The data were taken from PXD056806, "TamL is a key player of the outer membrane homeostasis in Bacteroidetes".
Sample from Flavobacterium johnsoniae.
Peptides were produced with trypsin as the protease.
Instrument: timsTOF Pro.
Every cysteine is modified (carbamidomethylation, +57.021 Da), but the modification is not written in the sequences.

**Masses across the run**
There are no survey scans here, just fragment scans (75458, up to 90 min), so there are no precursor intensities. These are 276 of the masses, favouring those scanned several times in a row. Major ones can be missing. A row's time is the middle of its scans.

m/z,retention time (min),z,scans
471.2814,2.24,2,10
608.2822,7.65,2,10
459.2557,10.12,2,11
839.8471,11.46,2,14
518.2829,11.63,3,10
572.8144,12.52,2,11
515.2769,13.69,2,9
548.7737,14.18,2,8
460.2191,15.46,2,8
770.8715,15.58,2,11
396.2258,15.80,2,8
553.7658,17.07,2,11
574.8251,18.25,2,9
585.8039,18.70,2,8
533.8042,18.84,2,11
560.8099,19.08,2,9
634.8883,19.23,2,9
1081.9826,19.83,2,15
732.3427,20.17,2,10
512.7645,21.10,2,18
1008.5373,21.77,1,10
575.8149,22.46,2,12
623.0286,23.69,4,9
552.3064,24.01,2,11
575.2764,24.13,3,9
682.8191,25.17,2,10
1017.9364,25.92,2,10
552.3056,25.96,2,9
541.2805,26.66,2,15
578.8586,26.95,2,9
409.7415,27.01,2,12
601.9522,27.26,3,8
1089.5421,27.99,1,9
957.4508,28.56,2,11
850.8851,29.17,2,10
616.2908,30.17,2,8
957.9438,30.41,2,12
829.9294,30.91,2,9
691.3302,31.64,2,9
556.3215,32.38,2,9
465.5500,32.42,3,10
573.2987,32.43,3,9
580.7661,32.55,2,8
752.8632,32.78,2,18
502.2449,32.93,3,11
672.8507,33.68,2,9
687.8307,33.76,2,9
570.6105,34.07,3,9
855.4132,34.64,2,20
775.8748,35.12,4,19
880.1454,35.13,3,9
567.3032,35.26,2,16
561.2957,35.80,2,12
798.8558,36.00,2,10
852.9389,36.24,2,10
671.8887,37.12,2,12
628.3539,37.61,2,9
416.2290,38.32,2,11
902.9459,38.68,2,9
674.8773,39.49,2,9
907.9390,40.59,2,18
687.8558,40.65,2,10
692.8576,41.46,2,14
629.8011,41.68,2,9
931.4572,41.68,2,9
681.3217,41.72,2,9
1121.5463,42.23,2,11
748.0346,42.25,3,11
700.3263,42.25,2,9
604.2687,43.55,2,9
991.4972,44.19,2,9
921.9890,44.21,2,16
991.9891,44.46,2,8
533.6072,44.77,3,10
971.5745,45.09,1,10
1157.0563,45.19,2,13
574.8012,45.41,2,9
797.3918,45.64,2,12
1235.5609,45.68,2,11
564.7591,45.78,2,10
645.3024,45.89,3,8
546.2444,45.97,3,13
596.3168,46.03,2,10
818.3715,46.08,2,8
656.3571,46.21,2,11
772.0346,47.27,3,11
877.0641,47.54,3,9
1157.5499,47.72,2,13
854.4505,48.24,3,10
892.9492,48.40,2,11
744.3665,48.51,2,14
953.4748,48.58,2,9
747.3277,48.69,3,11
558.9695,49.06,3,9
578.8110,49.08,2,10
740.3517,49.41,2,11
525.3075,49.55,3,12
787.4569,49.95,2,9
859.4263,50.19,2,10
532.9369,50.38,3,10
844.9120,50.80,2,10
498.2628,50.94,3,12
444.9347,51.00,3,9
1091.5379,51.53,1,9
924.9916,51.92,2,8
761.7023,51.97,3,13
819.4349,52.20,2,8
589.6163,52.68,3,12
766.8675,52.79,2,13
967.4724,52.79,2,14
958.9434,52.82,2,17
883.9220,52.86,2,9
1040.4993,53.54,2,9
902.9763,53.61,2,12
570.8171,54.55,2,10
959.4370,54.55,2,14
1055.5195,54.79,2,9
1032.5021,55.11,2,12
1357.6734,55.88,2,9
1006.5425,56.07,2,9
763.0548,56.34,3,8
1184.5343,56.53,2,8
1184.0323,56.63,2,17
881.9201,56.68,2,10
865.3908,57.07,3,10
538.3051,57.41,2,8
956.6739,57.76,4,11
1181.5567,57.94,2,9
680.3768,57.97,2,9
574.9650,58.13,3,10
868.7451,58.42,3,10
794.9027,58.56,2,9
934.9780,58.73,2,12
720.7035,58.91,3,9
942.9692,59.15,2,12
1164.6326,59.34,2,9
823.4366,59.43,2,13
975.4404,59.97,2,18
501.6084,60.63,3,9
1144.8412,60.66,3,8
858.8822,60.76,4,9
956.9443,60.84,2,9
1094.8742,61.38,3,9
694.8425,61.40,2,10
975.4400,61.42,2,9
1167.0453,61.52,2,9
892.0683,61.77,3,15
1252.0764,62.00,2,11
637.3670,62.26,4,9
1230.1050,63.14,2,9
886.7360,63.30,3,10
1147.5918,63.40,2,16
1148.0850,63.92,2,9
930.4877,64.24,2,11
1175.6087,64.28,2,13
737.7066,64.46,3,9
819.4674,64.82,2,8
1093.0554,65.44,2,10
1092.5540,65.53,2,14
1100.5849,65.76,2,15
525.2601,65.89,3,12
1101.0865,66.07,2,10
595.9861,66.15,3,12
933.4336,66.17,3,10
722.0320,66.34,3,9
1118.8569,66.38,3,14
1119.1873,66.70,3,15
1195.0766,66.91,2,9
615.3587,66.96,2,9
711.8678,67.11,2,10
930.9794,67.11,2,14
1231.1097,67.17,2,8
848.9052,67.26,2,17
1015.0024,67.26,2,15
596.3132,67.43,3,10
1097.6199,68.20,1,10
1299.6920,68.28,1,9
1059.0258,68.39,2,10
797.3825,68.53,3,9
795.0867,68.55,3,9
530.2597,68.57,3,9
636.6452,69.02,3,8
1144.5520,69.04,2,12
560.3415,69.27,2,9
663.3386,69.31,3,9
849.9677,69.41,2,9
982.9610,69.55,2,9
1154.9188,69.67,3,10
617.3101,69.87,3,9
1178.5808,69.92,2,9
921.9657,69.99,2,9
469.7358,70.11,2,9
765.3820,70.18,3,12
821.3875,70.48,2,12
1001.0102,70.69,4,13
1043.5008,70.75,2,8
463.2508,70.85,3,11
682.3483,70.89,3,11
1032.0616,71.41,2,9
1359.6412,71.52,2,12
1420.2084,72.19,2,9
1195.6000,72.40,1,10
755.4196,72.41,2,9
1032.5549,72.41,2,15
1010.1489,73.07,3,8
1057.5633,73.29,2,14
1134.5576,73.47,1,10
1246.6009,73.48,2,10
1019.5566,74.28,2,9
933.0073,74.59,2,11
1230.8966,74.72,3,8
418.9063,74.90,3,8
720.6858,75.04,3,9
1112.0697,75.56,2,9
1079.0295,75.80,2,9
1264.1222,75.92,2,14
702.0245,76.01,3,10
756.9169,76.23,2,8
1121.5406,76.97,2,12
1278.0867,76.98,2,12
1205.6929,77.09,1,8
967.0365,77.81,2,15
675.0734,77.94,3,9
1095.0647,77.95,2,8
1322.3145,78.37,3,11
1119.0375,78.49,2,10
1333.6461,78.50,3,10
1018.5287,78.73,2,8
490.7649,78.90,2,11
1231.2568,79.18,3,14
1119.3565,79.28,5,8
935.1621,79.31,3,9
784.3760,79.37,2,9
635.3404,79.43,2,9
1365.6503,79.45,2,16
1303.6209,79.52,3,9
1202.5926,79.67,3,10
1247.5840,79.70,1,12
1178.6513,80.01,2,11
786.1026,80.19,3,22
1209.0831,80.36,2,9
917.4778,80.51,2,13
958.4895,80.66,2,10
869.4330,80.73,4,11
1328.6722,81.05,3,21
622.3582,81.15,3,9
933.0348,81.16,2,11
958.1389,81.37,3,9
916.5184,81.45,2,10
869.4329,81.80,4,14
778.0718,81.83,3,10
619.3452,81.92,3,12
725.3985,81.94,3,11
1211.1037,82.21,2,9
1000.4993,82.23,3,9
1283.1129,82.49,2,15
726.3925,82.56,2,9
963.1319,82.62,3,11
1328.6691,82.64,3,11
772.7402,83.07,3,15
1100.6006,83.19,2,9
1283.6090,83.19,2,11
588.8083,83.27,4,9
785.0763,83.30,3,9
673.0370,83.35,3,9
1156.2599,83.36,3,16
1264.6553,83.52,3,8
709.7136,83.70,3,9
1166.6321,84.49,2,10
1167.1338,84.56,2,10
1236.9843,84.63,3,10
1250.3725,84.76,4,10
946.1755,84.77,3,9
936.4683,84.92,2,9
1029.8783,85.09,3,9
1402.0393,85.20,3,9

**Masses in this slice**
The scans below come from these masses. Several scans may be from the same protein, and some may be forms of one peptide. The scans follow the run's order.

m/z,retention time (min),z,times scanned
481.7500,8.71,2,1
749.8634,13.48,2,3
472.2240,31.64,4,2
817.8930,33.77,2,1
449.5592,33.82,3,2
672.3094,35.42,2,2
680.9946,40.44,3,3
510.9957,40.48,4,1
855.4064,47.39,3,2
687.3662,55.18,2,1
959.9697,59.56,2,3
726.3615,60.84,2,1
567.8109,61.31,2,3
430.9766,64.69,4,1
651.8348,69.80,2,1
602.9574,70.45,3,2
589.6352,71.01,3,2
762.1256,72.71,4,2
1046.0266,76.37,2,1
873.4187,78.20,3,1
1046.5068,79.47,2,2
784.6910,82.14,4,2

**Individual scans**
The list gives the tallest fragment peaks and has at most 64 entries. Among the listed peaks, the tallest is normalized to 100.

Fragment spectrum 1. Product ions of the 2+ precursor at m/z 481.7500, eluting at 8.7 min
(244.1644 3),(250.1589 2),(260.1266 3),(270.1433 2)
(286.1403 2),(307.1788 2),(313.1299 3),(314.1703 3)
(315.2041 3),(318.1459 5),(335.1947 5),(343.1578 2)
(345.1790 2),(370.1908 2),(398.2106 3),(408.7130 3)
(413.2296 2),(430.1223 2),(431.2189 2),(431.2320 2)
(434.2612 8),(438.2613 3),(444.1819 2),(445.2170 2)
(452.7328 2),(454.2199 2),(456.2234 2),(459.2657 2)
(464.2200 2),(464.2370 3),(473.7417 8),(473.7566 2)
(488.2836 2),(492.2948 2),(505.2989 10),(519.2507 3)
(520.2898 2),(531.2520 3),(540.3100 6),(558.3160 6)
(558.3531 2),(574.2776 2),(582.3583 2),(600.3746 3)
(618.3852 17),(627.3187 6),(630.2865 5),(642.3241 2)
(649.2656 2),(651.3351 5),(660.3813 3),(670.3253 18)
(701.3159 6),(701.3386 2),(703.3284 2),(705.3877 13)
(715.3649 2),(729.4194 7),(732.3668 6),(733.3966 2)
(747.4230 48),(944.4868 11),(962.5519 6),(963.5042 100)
Top hit: EQFKDAPK (confidence 0.90)
Assignments:
y2	244.1644
y3	315.2041
y5	558.3160
y6	705.3877
y5-18	540.3100
y7-17(2+)	408.7130
b5-18	630.2865
b6-18	701.3159

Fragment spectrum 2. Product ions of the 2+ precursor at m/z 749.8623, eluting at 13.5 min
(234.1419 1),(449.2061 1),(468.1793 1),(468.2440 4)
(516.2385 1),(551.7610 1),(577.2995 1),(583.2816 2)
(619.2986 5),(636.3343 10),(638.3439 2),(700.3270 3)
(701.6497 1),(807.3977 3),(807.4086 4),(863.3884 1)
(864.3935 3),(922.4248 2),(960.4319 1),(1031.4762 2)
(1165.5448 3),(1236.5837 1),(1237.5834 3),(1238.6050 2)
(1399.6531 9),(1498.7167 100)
Top hit: VYADKDGNPAAYSK (confidence 0.99)
Assignments:
y2	234.1419
y4	468.2440
y6	636.3343
y8	807.3977
y9	922.4248
y11	1165.5448
y11(2+)	583.2816
y12	1236.5837
y13	1399.6531
y13(2+)	700.3270
b4	449.2061
b5	577.2995
b8	863.3884
b9	960.4319
b10	1031.4762
b10(2+)	516.2385
b11(2+)	551.7610
precursor	1498.7167

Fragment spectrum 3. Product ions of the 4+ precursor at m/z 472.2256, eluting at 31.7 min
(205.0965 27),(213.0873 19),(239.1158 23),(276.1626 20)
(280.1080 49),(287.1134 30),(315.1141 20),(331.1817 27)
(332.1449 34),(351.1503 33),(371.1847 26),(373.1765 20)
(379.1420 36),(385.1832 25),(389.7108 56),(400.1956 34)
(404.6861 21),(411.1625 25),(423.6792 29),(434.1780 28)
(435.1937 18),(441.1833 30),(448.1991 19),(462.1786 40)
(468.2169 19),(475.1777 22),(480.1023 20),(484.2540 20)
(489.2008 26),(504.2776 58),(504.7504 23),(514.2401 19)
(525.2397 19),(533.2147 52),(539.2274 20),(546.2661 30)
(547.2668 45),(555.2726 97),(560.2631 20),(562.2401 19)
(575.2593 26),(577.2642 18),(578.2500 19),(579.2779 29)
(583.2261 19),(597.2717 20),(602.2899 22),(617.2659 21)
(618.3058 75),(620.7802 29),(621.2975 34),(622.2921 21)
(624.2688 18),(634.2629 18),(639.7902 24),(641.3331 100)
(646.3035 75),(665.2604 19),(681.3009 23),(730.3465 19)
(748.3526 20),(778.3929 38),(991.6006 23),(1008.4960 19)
Top hit: LPGCFAMTETHHGSNVK (confidence 0.90)
Assignments:
y5	504.2776
y6	641.3331
y7	778.3929
y9	1008.4960
y9(2+)	504.7504
y10(2+)	555.2726
y11(2+)	620.7802
b5	575.2593
b6	646.3035
y10-18(2+)	546.2661
a5	547.2668
a6	618.3058
int. PGC	315.1141
int. TET	332.1449
int. CFA	379.1420
int. PGCF	462.1786
int. PGCFA	533.2147

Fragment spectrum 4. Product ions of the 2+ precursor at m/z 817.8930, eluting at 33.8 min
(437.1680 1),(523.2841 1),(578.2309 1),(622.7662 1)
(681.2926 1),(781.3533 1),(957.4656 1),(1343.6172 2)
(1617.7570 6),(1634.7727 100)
Top hit: KYGAEEDGYVNYVK (confidence 0.60); else something unlisted (confidence 0.40)
Assignments:
y4	523.2841
y8	957.4656
y12	1343.6172
precursor	1634.7727

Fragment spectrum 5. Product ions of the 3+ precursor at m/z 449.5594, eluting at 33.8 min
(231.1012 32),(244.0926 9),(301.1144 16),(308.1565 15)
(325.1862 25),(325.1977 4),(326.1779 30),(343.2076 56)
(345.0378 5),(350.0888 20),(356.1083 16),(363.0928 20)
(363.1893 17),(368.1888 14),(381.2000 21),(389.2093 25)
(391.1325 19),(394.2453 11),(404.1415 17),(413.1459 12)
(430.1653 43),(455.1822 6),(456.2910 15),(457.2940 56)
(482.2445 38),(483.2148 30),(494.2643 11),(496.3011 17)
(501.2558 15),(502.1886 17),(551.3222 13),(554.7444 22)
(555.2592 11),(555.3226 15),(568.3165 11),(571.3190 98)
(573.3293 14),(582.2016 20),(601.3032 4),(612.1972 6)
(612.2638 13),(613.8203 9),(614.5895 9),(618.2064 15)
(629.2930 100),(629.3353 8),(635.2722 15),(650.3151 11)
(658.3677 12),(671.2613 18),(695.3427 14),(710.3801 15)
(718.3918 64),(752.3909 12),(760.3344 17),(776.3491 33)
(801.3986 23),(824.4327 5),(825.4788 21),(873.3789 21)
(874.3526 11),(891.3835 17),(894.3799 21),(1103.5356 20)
Top hit: KAGDQEFDLPAR (confidence 0.80); else something unlisted (confidence 0.20)
Assignments:
y3	343.2076
y4	456.2910
y5	571.3190
y6	718.3918
b6	629.2930
b7	776.3491
b8	891.3835
y3-18	325.1977
y3-17	326.1779
b5-17	483.2148
b6-17	612.2638
b8-18	873.3789
b8-17	874.3526
int. AGD	244.0926
int. GDQ	301.1144

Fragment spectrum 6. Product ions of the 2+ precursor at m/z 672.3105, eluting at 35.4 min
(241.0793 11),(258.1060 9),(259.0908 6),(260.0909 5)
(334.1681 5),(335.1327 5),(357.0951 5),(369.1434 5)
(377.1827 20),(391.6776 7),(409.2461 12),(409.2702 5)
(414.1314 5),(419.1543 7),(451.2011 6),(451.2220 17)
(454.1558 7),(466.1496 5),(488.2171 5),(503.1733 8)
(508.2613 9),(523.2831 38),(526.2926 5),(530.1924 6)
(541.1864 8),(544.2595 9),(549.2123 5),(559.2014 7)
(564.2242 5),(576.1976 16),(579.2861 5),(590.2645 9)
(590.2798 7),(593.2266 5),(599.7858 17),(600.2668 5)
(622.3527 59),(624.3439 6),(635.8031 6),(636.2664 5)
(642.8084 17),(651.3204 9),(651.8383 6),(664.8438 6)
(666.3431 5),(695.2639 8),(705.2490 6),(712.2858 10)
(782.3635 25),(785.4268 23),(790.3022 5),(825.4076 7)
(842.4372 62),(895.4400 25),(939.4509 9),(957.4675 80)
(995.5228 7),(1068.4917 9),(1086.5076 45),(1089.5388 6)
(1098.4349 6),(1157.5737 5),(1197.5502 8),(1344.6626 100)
Top hit: GAEEDGYVNYVK (confidence 0.99)
Assignments:
y3	409.2461
y4	523.2831
y5	622.3527
y6	785.4268
y7	842.4372
y8	957.4675
y9	1086.5076
b3	258.1060
b6	559.2014
b10	1098.4349
y7-17	825.4076
y8-18	939.4509
y9-18	1068.4917
y10-18	1197.5502
b4-18	369.1434
b6-18	541.1864
int. EE-18	241.0793
int. EE	259.0908
int. YVN	377.1827

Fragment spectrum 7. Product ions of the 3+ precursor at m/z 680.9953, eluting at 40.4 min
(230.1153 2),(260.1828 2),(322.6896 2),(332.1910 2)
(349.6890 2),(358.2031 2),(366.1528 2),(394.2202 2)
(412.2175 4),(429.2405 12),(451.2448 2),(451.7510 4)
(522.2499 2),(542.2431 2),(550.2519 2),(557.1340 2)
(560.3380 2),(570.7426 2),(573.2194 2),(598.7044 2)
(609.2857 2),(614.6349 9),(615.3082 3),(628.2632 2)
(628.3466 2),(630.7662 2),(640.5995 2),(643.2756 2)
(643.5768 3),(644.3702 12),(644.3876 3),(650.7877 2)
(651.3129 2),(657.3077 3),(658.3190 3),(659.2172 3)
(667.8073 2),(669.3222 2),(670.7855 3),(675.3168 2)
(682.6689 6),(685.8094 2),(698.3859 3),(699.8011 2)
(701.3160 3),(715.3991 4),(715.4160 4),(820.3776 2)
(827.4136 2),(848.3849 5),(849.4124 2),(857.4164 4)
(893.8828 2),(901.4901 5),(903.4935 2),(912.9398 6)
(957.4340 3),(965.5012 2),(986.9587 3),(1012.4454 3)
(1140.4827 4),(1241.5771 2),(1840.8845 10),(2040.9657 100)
Top hit: AEQEDKFYEWASKPANK (confidence 0.99)
Assignments:
y3	332.1910
y4	429.2405
y6	644.3702
y6(2+)	322.6896
y7	715.4160
y7(2+)	358.2031
y8	901.4901
y8(2+)	451.2448
y15	1840.8845
b5	573.2194
b6	701.3160
b7	848.3849
b9	1140.4827
b9(2+)	570.7426
y4-17	412.2175
y7-17	698.3859
y7-17(2+)	349.6890
a7	820.3776
precursor-17(3+)	675.3168
precursor	2040.9657

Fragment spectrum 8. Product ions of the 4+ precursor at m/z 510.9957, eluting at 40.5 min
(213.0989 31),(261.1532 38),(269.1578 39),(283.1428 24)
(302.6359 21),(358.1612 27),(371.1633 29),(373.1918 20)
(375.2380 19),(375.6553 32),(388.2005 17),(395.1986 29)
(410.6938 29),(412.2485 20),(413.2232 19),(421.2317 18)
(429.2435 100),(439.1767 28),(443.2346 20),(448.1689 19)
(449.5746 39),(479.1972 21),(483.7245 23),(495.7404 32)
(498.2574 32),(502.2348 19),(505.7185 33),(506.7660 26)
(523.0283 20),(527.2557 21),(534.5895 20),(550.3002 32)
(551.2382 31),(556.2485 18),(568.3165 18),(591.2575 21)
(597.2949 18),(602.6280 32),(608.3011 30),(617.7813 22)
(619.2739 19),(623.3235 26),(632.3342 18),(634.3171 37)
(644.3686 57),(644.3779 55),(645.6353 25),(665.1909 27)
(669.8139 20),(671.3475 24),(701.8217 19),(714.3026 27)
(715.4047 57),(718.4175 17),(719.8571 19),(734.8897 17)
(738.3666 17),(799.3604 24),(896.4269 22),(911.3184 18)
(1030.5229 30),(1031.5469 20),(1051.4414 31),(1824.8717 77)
Same neutral mass as scan 7, at another charge and at about the same time. Shared peaks include scan 7's y4, y6 and y7.
Top hit: AEQEDKFYEWASKPANK (confidence 0.90)
Assignments:
y2	261.1532
y4	429.2435
y6	644.3686
y7	715.4047
y9	1030.5229
y10(2+)	597.2949
y9-18(2+)	506.7660

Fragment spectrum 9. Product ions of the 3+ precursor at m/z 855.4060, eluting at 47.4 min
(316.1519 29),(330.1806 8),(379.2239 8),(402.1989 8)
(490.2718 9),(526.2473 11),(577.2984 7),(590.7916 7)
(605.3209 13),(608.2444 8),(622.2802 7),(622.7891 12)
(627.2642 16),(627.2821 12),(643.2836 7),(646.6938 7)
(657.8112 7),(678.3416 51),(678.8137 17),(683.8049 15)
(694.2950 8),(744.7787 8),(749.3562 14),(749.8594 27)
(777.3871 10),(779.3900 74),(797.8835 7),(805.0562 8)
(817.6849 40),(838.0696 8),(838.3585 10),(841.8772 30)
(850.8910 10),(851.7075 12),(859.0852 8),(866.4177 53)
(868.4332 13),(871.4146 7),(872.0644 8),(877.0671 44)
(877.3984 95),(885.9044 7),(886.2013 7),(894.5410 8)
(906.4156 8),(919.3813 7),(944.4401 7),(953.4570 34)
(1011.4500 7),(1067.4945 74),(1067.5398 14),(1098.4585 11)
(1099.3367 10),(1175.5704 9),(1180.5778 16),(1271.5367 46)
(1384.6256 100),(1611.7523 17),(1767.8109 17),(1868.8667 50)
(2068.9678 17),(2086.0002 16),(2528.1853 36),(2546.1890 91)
Top hit: VDTYEGDKESFLINSSTTSNQTK (confidence 0.99)
Assignments:
y5	577.2984
y6	678.3416
y7	779.3900
y8	866.4177
y9	953.4570
y10	1067.4945
y11	1180.5778
y11(2+)	590.7916
y19	2086.0002
y21(2+)	1175.5704
b3	316.1519
b5	608.2444
b11	1271.5367
b12	1384.6256
b13(2+)	749.3562
b14	1611.7523
y19-17	2068.9678
b11-18(2+)	627.2642
b12-18(2+)	683.8049
b16-18	1767.8109
b17-18	1868.8667
int. INSS	402.1989

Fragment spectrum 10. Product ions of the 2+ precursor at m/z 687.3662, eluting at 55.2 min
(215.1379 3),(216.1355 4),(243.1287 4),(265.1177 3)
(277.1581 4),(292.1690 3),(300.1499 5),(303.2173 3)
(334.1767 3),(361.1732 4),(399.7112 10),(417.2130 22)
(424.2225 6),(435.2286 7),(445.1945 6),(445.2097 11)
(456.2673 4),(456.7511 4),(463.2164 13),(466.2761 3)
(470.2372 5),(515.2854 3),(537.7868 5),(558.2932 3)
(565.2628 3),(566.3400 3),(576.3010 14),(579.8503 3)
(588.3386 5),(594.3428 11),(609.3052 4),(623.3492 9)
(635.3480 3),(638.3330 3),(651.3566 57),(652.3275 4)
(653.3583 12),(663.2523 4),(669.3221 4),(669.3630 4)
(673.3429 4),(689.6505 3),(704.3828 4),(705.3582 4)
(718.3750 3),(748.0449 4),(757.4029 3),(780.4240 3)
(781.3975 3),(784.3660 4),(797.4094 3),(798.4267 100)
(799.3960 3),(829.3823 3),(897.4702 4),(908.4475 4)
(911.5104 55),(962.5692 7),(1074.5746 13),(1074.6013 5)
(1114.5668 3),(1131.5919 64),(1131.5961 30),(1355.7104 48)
Top hit: EIGYLFGQYKR (confidence 0.99)
Assignments:
y2	303.2173
y3	466.2761
y4	594.3428
y5	651.3566
y6	798.4267
y6(2+)	399.7112
y7	911.5104
y7(2+)	456.2673
y8	1074.5746
y8(2+)	537.7868
y9	1131.5961
b3	300.1499
b4	463.2164
b5	576.3010
b8	908.4475
y6-17	781.3975
y9-17	1114.5668
b4-18	445.2097
b5-18	558.2932
b6-18	705.3582
a2	215.1379
int. IGY	334.1767
int. YLF	424.2225

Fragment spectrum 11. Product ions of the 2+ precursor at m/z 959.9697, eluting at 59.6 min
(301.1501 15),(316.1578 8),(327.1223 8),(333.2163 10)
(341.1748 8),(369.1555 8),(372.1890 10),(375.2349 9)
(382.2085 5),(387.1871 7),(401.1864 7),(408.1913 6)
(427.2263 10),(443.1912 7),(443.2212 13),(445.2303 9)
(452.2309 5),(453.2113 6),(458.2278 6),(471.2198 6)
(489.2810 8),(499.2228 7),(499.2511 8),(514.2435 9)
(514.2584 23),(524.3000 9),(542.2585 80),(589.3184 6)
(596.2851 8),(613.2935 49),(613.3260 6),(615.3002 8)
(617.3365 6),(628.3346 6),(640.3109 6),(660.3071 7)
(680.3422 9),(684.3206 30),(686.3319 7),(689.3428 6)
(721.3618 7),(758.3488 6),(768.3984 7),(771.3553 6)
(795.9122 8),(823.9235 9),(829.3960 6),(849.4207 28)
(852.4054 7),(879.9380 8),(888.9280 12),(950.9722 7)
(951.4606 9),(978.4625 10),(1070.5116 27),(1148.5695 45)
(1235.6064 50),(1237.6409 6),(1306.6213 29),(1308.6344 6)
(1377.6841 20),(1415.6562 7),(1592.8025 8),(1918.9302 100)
Top hit: AAN[Deamidated]AGGVAASGLEMTQNSIR (confidence 0.95)
Assignments:
y3	375.2349
y4	489.2810
y5	617.3365
y7	849.4207
y8	978.4625
y10	1148.5695
y11	1235.6064
y12	1306.6213
y13	1377.6841
y13(2+)	689.3428
y16(2+)	795.9122
y18(2+)	888.9280
b6	443.1912
b7	542.2585
b8	613.2935
b9	684.3206
b10	771.3553
b13	1070.5116
y13-18(2+)	680.3422
y18-18(2+)	879.9380
a7	514.2584
precursor-18(2+)	950.9722
precursor-17(2+)	951.4606
precursor	1918.9302
int. SGLE	387.1871
int. QNSI	443.2212

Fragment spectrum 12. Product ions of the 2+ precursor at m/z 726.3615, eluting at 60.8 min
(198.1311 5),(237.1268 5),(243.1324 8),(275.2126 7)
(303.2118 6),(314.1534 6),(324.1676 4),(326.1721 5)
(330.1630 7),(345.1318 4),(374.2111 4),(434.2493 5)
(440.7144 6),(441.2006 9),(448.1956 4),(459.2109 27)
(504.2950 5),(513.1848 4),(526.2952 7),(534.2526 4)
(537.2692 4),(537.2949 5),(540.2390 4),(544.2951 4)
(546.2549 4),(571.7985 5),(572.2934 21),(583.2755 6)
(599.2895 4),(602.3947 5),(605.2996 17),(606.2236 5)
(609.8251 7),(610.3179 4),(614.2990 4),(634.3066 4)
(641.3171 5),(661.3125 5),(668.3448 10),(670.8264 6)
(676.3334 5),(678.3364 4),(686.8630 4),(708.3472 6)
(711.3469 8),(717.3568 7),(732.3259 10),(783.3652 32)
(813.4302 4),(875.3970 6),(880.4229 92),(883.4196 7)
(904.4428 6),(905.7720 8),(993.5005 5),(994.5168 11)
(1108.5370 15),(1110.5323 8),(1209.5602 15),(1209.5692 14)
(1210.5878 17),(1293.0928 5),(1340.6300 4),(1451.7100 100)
Top hit: LETDIPDMFDKK (confidence 0.99)
Assignments:
y2	275.2126
y4	537.2949
y5	668.3448
y6	783.3652
y7	880.4229
y7(2+)	440.7144
y8	993.5005
y9	1108.5370
y10	1209.5692
y10(2+)	605.2996
b2	243.1324
b4	459.2109
b5	572.2934
y9-17(2+)	546.2549
y11-17(2+)	661.3125
b3-18	326.1721
b4-18	441.2006
a5	544.2951
precursor-18(2+)	717.3568
precursor	1451.7100
int. TDI	330.1630
int. PDMFD	606.2236

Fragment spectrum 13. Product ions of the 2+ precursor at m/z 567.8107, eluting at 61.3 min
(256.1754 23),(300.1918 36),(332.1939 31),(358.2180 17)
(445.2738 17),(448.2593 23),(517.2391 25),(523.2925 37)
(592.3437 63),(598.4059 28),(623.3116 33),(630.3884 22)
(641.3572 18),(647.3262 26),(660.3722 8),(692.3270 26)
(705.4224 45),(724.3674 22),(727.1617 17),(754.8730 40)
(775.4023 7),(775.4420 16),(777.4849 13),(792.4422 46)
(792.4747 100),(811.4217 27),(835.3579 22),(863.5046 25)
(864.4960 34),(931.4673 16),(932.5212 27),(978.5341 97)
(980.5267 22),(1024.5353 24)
Top hit: GVDASIFLQGK (confidence 0.99)
Assignments:
y3	332.1939
y4	445.2738
y5	592.3437
y6	705.4224
y7	792.4747
y8	863.5046
y9	978.5341
y7-17	775.4420

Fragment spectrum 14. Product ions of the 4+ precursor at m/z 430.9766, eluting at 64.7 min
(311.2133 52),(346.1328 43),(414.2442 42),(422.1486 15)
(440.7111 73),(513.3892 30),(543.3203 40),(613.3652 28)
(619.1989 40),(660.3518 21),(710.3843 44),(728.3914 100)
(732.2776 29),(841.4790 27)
Relative to scan 12, this peptide measures about 269.17 Da heavier. The peaks in common include scan 12's y7(2+). Shifted by that mass: that scan's b4 to 728.3914 (b6 here), b5 to 841.4790 (b7 here).
Top hit: IRLETDIPDMFDKK (confidence 0.60); else something unlisted (confidence 0.40)
Assignments:
y7(2+)	440.7111
b5	613.3652
b6	728.3914
b7	841.4790
b6-18	710.3843

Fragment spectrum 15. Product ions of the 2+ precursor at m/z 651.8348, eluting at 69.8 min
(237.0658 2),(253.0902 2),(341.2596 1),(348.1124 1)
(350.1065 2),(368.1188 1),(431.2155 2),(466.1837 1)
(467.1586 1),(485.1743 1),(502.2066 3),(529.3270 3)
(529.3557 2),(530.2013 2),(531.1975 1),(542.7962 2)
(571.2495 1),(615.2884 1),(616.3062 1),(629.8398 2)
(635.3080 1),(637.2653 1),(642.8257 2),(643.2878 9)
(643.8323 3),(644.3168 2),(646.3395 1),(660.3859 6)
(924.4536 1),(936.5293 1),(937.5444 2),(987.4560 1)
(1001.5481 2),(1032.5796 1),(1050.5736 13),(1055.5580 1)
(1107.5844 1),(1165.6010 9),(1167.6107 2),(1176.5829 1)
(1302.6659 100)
Top hit: HDNYLMQLLR (confidence 0.99)
Assignments:
y4	529.3557
y5	660.3859
y7	936.5293
y8	1050.5736
y9	1165.6010
b2	253.0902
b4	530.2013
b5	643.2878
b3-17	350.1065
a4	502.2066
a5	615.2884
precursor-18(2+)	642.8257
precursor	1302.6659

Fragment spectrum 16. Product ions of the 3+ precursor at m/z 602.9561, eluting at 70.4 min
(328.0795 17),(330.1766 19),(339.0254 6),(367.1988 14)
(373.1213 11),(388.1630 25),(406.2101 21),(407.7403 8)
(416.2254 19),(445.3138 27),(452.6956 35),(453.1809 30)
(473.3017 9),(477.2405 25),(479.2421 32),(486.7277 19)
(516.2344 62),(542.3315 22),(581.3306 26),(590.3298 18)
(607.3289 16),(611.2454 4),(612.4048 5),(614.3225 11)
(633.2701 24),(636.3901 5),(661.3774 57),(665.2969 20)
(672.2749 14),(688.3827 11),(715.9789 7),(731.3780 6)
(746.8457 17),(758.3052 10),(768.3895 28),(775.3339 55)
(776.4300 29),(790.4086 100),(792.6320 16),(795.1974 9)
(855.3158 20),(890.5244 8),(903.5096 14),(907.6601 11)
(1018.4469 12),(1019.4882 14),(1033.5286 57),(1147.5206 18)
Top hit: KEEEMQEIEALAAGMK (confidence 0.99)
Assignments:
y4	406.2101
y5	477.2405
y6	590.3298
y7	661.3774
y8	790.4086
y9	903.5096
b4	516.2344
b6	775.3339
b6(2+)	388.1630
b7(2+)	452.6956
b6-17	758.3052

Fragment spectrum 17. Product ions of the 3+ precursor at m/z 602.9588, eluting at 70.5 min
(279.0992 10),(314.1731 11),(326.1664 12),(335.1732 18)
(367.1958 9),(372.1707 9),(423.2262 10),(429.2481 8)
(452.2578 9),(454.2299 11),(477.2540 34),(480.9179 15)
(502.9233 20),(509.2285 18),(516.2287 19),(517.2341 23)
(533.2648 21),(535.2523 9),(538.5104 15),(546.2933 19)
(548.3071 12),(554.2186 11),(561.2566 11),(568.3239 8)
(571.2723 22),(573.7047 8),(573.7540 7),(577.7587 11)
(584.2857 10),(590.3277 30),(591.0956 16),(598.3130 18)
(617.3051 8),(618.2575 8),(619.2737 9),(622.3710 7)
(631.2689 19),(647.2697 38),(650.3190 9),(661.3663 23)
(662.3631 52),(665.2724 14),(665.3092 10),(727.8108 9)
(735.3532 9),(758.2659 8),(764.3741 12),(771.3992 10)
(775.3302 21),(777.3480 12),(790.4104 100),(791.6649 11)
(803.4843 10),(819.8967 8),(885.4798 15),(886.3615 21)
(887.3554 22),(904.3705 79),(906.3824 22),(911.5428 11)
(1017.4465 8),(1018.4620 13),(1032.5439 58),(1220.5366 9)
The same precursor as scan 16 and at about the same time. The peaks in common include that scan's b4, b6, y6, y7 and y8.
Top hit: KEEEMQEIEALAAGMK (confidence 0.99)
Assignments:
y3	335.1732
y5	477.2540
y6	590.3277
y7	661.3663
y8	790.4104
y9(2+)	452.2578
y10	1032.5439
b4	516.2287
b5	647.2697
b6	775.3302
b7	904.3705
b8	1017.4465
b8(2+)	509.2285
b9(2+)	573.7540
y9-18	885.4798
b7-18	886.3615
b7-17	887.3554
a5	619.2737
int. IEA	314.1731

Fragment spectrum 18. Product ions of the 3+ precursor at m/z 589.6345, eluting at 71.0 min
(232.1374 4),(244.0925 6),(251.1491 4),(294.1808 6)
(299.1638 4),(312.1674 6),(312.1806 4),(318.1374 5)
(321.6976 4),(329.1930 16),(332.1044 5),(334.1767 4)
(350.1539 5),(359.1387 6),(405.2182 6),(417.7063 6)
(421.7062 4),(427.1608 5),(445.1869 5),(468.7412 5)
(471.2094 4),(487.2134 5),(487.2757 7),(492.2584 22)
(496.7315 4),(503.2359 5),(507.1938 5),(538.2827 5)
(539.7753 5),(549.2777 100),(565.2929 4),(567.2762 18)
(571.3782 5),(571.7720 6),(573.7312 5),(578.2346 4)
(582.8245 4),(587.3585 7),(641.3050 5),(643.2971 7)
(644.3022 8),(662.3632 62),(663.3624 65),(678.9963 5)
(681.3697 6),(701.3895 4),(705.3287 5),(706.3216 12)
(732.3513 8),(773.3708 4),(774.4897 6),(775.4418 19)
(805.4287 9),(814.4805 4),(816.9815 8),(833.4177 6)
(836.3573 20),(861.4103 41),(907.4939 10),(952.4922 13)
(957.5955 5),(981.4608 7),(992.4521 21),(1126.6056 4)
Top hit: GVKENDFAMILGYPGR (confidence 0.99)
Assignments:
y2	232.1374
y3	329.1930
y4	492.2584
y5	549.2777
y6	662.3632
y7	775.4418
b6	643.2971
b8	861.4103
b9	992.4521
b9(2+)	496.7315
y3-17	312.1674
a8	833.4177
int. EN	244.0925
int. LGY	334.1767
int. FAM	350.1539
int. KEND	487.2134

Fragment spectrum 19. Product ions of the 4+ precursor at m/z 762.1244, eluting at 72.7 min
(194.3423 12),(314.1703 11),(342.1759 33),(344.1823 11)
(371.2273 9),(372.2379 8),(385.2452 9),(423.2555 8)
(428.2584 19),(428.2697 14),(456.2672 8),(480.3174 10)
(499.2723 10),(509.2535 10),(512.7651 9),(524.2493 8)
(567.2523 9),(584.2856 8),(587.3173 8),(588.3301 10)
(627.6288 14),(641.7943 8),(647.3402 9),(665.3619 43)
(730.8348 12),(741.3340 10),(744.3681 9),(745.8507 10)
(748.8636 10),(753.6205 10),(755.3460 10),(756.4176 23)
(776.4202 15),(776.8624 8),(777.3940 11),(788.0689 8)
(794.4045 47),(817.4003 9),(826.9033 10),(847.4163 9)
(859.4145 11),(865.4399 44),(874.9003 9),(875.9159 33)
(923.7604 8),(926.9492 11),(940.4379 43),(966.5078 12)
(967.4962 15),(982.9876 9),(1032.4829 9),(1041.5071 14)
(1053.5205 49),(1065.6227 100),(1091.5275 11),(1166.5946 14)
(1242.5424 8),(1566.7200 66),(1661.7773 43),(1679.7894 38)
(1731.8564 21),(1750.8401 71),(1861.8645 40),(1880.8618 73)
Top hit: EGLVLTNHHCGYNAIAELSTAEQNYLK (confidence 0.90)
Assignments:
y3	423.2555
y5	665.3619
y6	794.4045
y7	865.4399
y8	966.5078
y9	1053.5205
y10	1166.5946
y19(2+)	1091.5275
b14	1566.7200
b15	1679.7894
b16	1750.8401
b16(2+)	875.9159
b16(3+)	584.2856
b17(2+)	940.4379
b8-17	847.4163
b15-18	1661.7773
b17-18	1861.8645
int. IAE	314.1703

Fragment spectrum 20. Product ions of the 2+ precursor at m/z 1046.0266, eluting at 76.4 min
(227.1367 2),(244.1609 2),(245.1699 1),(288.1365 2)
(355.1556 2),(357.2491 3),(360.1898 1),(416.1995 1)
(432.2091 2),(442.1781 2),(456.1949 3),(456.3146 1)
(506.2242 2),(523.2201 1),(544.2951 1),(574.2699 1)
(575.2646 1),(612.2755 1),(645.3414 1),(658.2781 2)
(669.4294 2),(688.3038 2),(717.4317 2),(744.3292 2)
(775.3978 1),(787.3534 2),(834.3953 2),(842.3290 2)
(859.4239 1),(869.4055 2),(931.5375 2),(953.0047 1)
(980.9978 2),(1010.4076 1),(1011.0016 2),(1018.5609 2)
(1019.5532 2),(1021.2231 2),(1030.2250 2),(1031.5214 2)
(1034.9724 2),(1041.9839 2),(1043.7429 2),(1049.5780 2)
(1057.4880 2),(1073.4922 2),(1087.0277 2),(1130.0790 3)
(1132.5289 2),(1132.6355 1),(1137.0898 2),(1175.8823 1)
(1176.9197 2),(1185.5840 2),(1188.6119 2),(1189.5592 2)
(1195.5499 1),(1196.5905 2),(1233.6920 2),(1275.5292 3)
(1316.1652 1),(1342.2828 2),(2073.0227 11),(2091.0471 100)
Top hit: MGLNGVDN[Deamidated]GTISFDNVVIPK (confidence 0.25); else MGLN[Deamidated]GVDNGTISFDNVVIPK (confidence 0.25); else something unlisted (confidence 0.50)
Too few site-determining ions to place the modification firmly.
Assignments for the leading candidate:
y2	244.1609
y3	357.2491
y4	456.3146
y6	669.4294
y8	931.5375
y9	1018.5609
b4	416.1995
b11	1073.4922
y2-17	227.1367
b5-17	456.1949
b9-17	842.3290
precursor	2091.0471

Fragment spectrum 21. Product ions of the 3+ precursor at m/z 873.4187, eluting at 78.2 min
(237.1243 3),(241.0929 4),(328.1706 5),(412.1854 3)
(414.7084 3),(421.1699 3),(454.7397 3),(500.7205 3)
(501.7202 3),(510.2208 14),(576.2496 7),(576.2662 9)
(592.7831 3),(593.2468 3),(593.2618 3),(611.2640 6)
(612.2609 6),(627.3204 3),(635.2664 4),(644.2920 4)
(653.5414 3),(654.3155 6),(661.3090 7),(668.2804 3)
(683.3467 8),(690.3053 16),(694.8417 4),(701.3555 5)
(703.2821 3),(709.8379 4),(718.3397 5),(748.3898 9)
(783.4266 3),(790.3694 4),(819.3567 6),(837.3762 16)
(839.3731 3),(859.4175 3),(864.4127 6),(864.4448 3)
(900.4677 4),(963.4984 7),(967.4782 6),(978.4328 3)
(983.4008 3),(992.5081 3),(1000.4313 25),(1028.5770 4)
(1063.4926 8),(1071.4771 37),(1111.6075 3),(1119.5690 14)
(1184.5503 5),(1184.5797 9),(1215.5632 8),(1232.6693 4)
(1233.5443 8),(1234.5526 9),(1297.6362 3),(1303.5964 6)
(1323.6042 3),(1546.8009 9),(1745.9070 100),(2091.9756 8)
Top hit: TSSYATGPANLGNSLIAYFNENDAK (confidence 0.99)
Assignments:
y5	576.2662
y6	690.3053
y7	837.3762
y8	1000.4313
y8(2+)	500.7205
y9	1071.4771
y10	1184.5503
y10(2+)	592.7831
y11	1297.6362
y23(2+)	1215.5632
b5	510.2208
b6	611.2640
b7	668.2804
b11	1063.4926
b13	1234.5526
y7-18	819.3567
y8-17	983.4008
y18-17(2+)	967.4782
y20-17	2091.9756
b4-18	421.1699
b6-18	593.2618
b14-18	1303.5964

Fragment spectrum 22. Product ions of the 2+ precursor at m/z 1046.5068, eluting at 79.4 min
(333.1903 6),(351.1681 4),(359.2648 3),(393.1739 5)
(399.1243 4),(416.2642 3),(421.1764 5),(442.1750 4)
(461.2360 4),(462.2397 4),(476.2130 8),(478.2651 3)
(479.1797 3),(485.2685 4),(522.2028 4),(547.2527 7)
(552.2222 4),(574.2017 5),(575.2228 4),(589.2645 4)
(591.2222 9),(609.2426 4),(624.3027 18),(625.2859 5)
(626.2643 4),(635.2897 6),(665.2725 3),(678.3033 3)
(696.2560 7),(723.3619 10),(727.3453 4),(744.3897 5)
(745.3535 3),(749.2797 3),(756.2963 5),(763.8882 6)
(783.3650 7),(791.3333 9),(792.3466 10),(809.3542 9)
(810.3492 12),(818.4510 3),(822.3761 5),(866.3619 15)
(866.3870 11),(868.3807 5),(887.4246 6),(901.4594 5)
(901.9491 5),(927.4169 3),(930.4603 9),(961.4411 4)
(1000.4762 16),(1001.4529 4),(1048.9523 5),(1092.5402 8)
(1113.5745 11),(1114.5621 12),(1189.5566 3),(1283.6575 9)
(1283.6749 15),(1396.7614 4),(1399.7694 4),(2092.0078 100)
Top hit: SFGEMGSLGIINYVYENAK (confidence 0.99)
Assignments:
y4	461.2360
y5	624.3027
y6	723.3619
y8	1000.4762
y9	1113.5745
y11	1283.6575
y12	1396.7614
b4	421.1764
b5	552.2222
b6	609.2426
b7	696.2560
b8	809.3542
b9	866.3619
b11	1092.5402
b6-18	591.2222
b8-18	791.3333
b10-18	961.4411
b12-17	1189.5566
precursor	2092.0078

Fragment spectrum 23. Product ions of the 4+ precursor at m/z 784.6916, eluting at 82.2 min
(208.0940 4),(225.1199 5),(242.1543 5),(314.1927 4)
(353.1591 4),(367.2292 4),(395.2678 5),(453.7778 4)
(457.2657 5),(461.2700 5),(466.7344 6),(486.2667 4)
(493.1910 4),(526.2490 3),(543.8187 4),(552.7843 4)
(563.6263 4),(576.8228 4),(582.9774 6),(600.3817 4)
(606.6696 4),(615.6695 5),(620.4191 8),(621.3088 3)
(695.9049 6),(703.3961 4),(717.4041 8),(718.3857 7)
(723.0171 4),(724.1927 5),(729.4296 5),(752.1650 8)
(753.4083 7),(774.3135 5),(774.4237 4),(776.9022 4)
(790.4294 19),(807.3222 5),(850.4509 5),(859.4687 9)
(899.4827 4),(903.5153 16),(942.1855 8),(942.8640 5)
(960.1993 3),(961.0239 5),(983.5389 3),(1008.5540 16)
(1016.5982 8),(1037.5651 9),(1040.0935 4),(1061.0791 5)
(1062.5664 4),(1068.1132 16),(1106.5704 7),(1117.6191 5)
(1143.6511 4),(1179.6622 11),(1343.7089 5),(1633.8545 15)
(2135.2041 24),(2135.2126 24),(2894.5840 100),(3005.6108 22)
Top hit: IQAFMANPKPLAIVHDPLYIISNDLLTK (confidence 0.90)
Assignments:
y6	703.3961
y7	790.4294
y8	903.5153
y9	1016.5982
y10	1179.6622
y19	2135.2126
y19(2+)	1068.1132
y26	2894.5840
b16(3+)	582.9774
y27-17	3005.6108
int. PLAI	395.2678

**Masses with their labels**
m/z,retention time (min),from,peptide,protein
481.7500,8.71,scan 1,EQFKDAPK,"Peptidase family M1, membrane alanine aminopeptidase (A5FFZ0)"
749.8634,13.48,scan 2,VYADKDGNPAAYSK,Dipeptidyl-peptidase (A5FMW8)
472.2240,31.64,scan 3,LPGCFAMTETHHGSNVK,acyl-CoA oxidase (A5FEF7)
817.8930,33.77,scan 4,KYGAEEDGYVNYVK (uncertain),"Glutamate dehydrogenase (A0A1M5S3S6), if the peptide is right"
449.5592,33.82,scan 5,KAGDQEFDLPAR (uncertain),"Dipeptidyl-peptidase (A5FMW8), if the peptide is right"
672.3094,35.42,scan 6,GAEEDGYVNYVK,Glutamate dehydrogenase (A0A1M5S3S6)
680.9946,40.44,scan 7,AEQEDKFYEWASKPANK,Dipeptidyl-peptidase (A5FMW8)
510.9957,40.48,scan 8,AEQEDKFYEWASKPANK,Dipeptidyl-peptidase (A5FMW8)
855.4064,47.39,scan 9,VDTYEGDKESFLINSSTTSNQTK,PKD domain-containing protein (A5FKG3)
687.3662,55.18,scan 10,EIGYLFGQYKR,Glutamate dehydrogenase (A0A1M5S3S6)
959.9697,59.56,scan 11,AAN[Deamidated]AGGVAASGLEMTQNSIR,Glutamate dehydrogenase (A0A1M5S3S6)
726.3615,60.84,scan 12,LETDIPDMFDKK,PKD domain-containing protein (A5FKG3)
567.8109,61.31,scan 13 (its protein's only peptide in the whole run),GVDASIFLQGK,DUF6249 domain-containing protein (A0A1M5HCP2) (rests on one peptide)
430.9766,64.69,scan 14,IRLETDIPDMFDKK (uncertain),"PKD domain-containing protein (A5FKG3), if the peptide is right"
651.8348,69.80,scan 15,HDNYLMQLLR,Dipeptidyl-peptidase (A5FMW8)
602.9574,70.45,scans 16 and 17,KEEEMQEIEALAAGMK,acyl-CoA oxidase (A5FEF7)
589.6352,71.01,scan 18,GVKENDFAMILGYPGR,Dipeptidyl-peptidase (A5FMW8)
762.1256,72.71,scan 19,EGLVLTNHHCGYNAIAELSTAEQNYLK,Dipeptidyl-peptidase (A5FMW8)
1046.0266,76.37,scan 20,MGLNGVDN[Deamidated]GTISFDNVVIPK (only a guess),"acyl-CoA oxidase (A5FEF7), if the peptide is right"
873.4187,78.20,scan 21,TSSYATGPANLGNSLIAYFNENDAK,Dipeptidyl-peptidase (A5FMW8)
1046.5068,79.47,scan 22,SFGEMGSLGIINYVYENAK,acyl-CoA oxidase (A5FEF7)
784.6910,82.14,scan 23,IQAFMANPKPLAIVHDPLYIISNDLLTK,Dipeptidyl-peptidase (A5FMW8)

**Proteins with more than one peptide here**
- Scans 2, 7, 8, 15, 18, 19, 21 and 23: 7 peptides of Dipeptidyl-peptidase (Fjoh_0416, A5FMW8). These scans cover residues 76-102, 226-239, 256-271, 348-364, 387-421 and 499-526 of its 714 residues. Scan 5 may belong here too.
- Scans 3, 16, 17 and 22: 3 peptides of acyl-CoA oxidase (Fjoh_3394, A5FEF7). These scans cover residues 263-279, 490-505 and 569-587 of its 752 residues. Scan 20 may belong here too.
- Scans 6, 10 and 11: 3 peptides of Glutamate dehydrogenase (SAMN05444388_109106, A0A1M5S3S6). These scans cover residues 173-183, 370-389 and 416-427 of its 447 residues. Scan 4 may belong here too.
- Scans 9 and 12: 2 peptides of PKD domain-containing protein (Fjoh_1272, A5FKG3). These scans cover residues 349-360 and 580-602 of its 650 residues. Scan 14 may belong here too.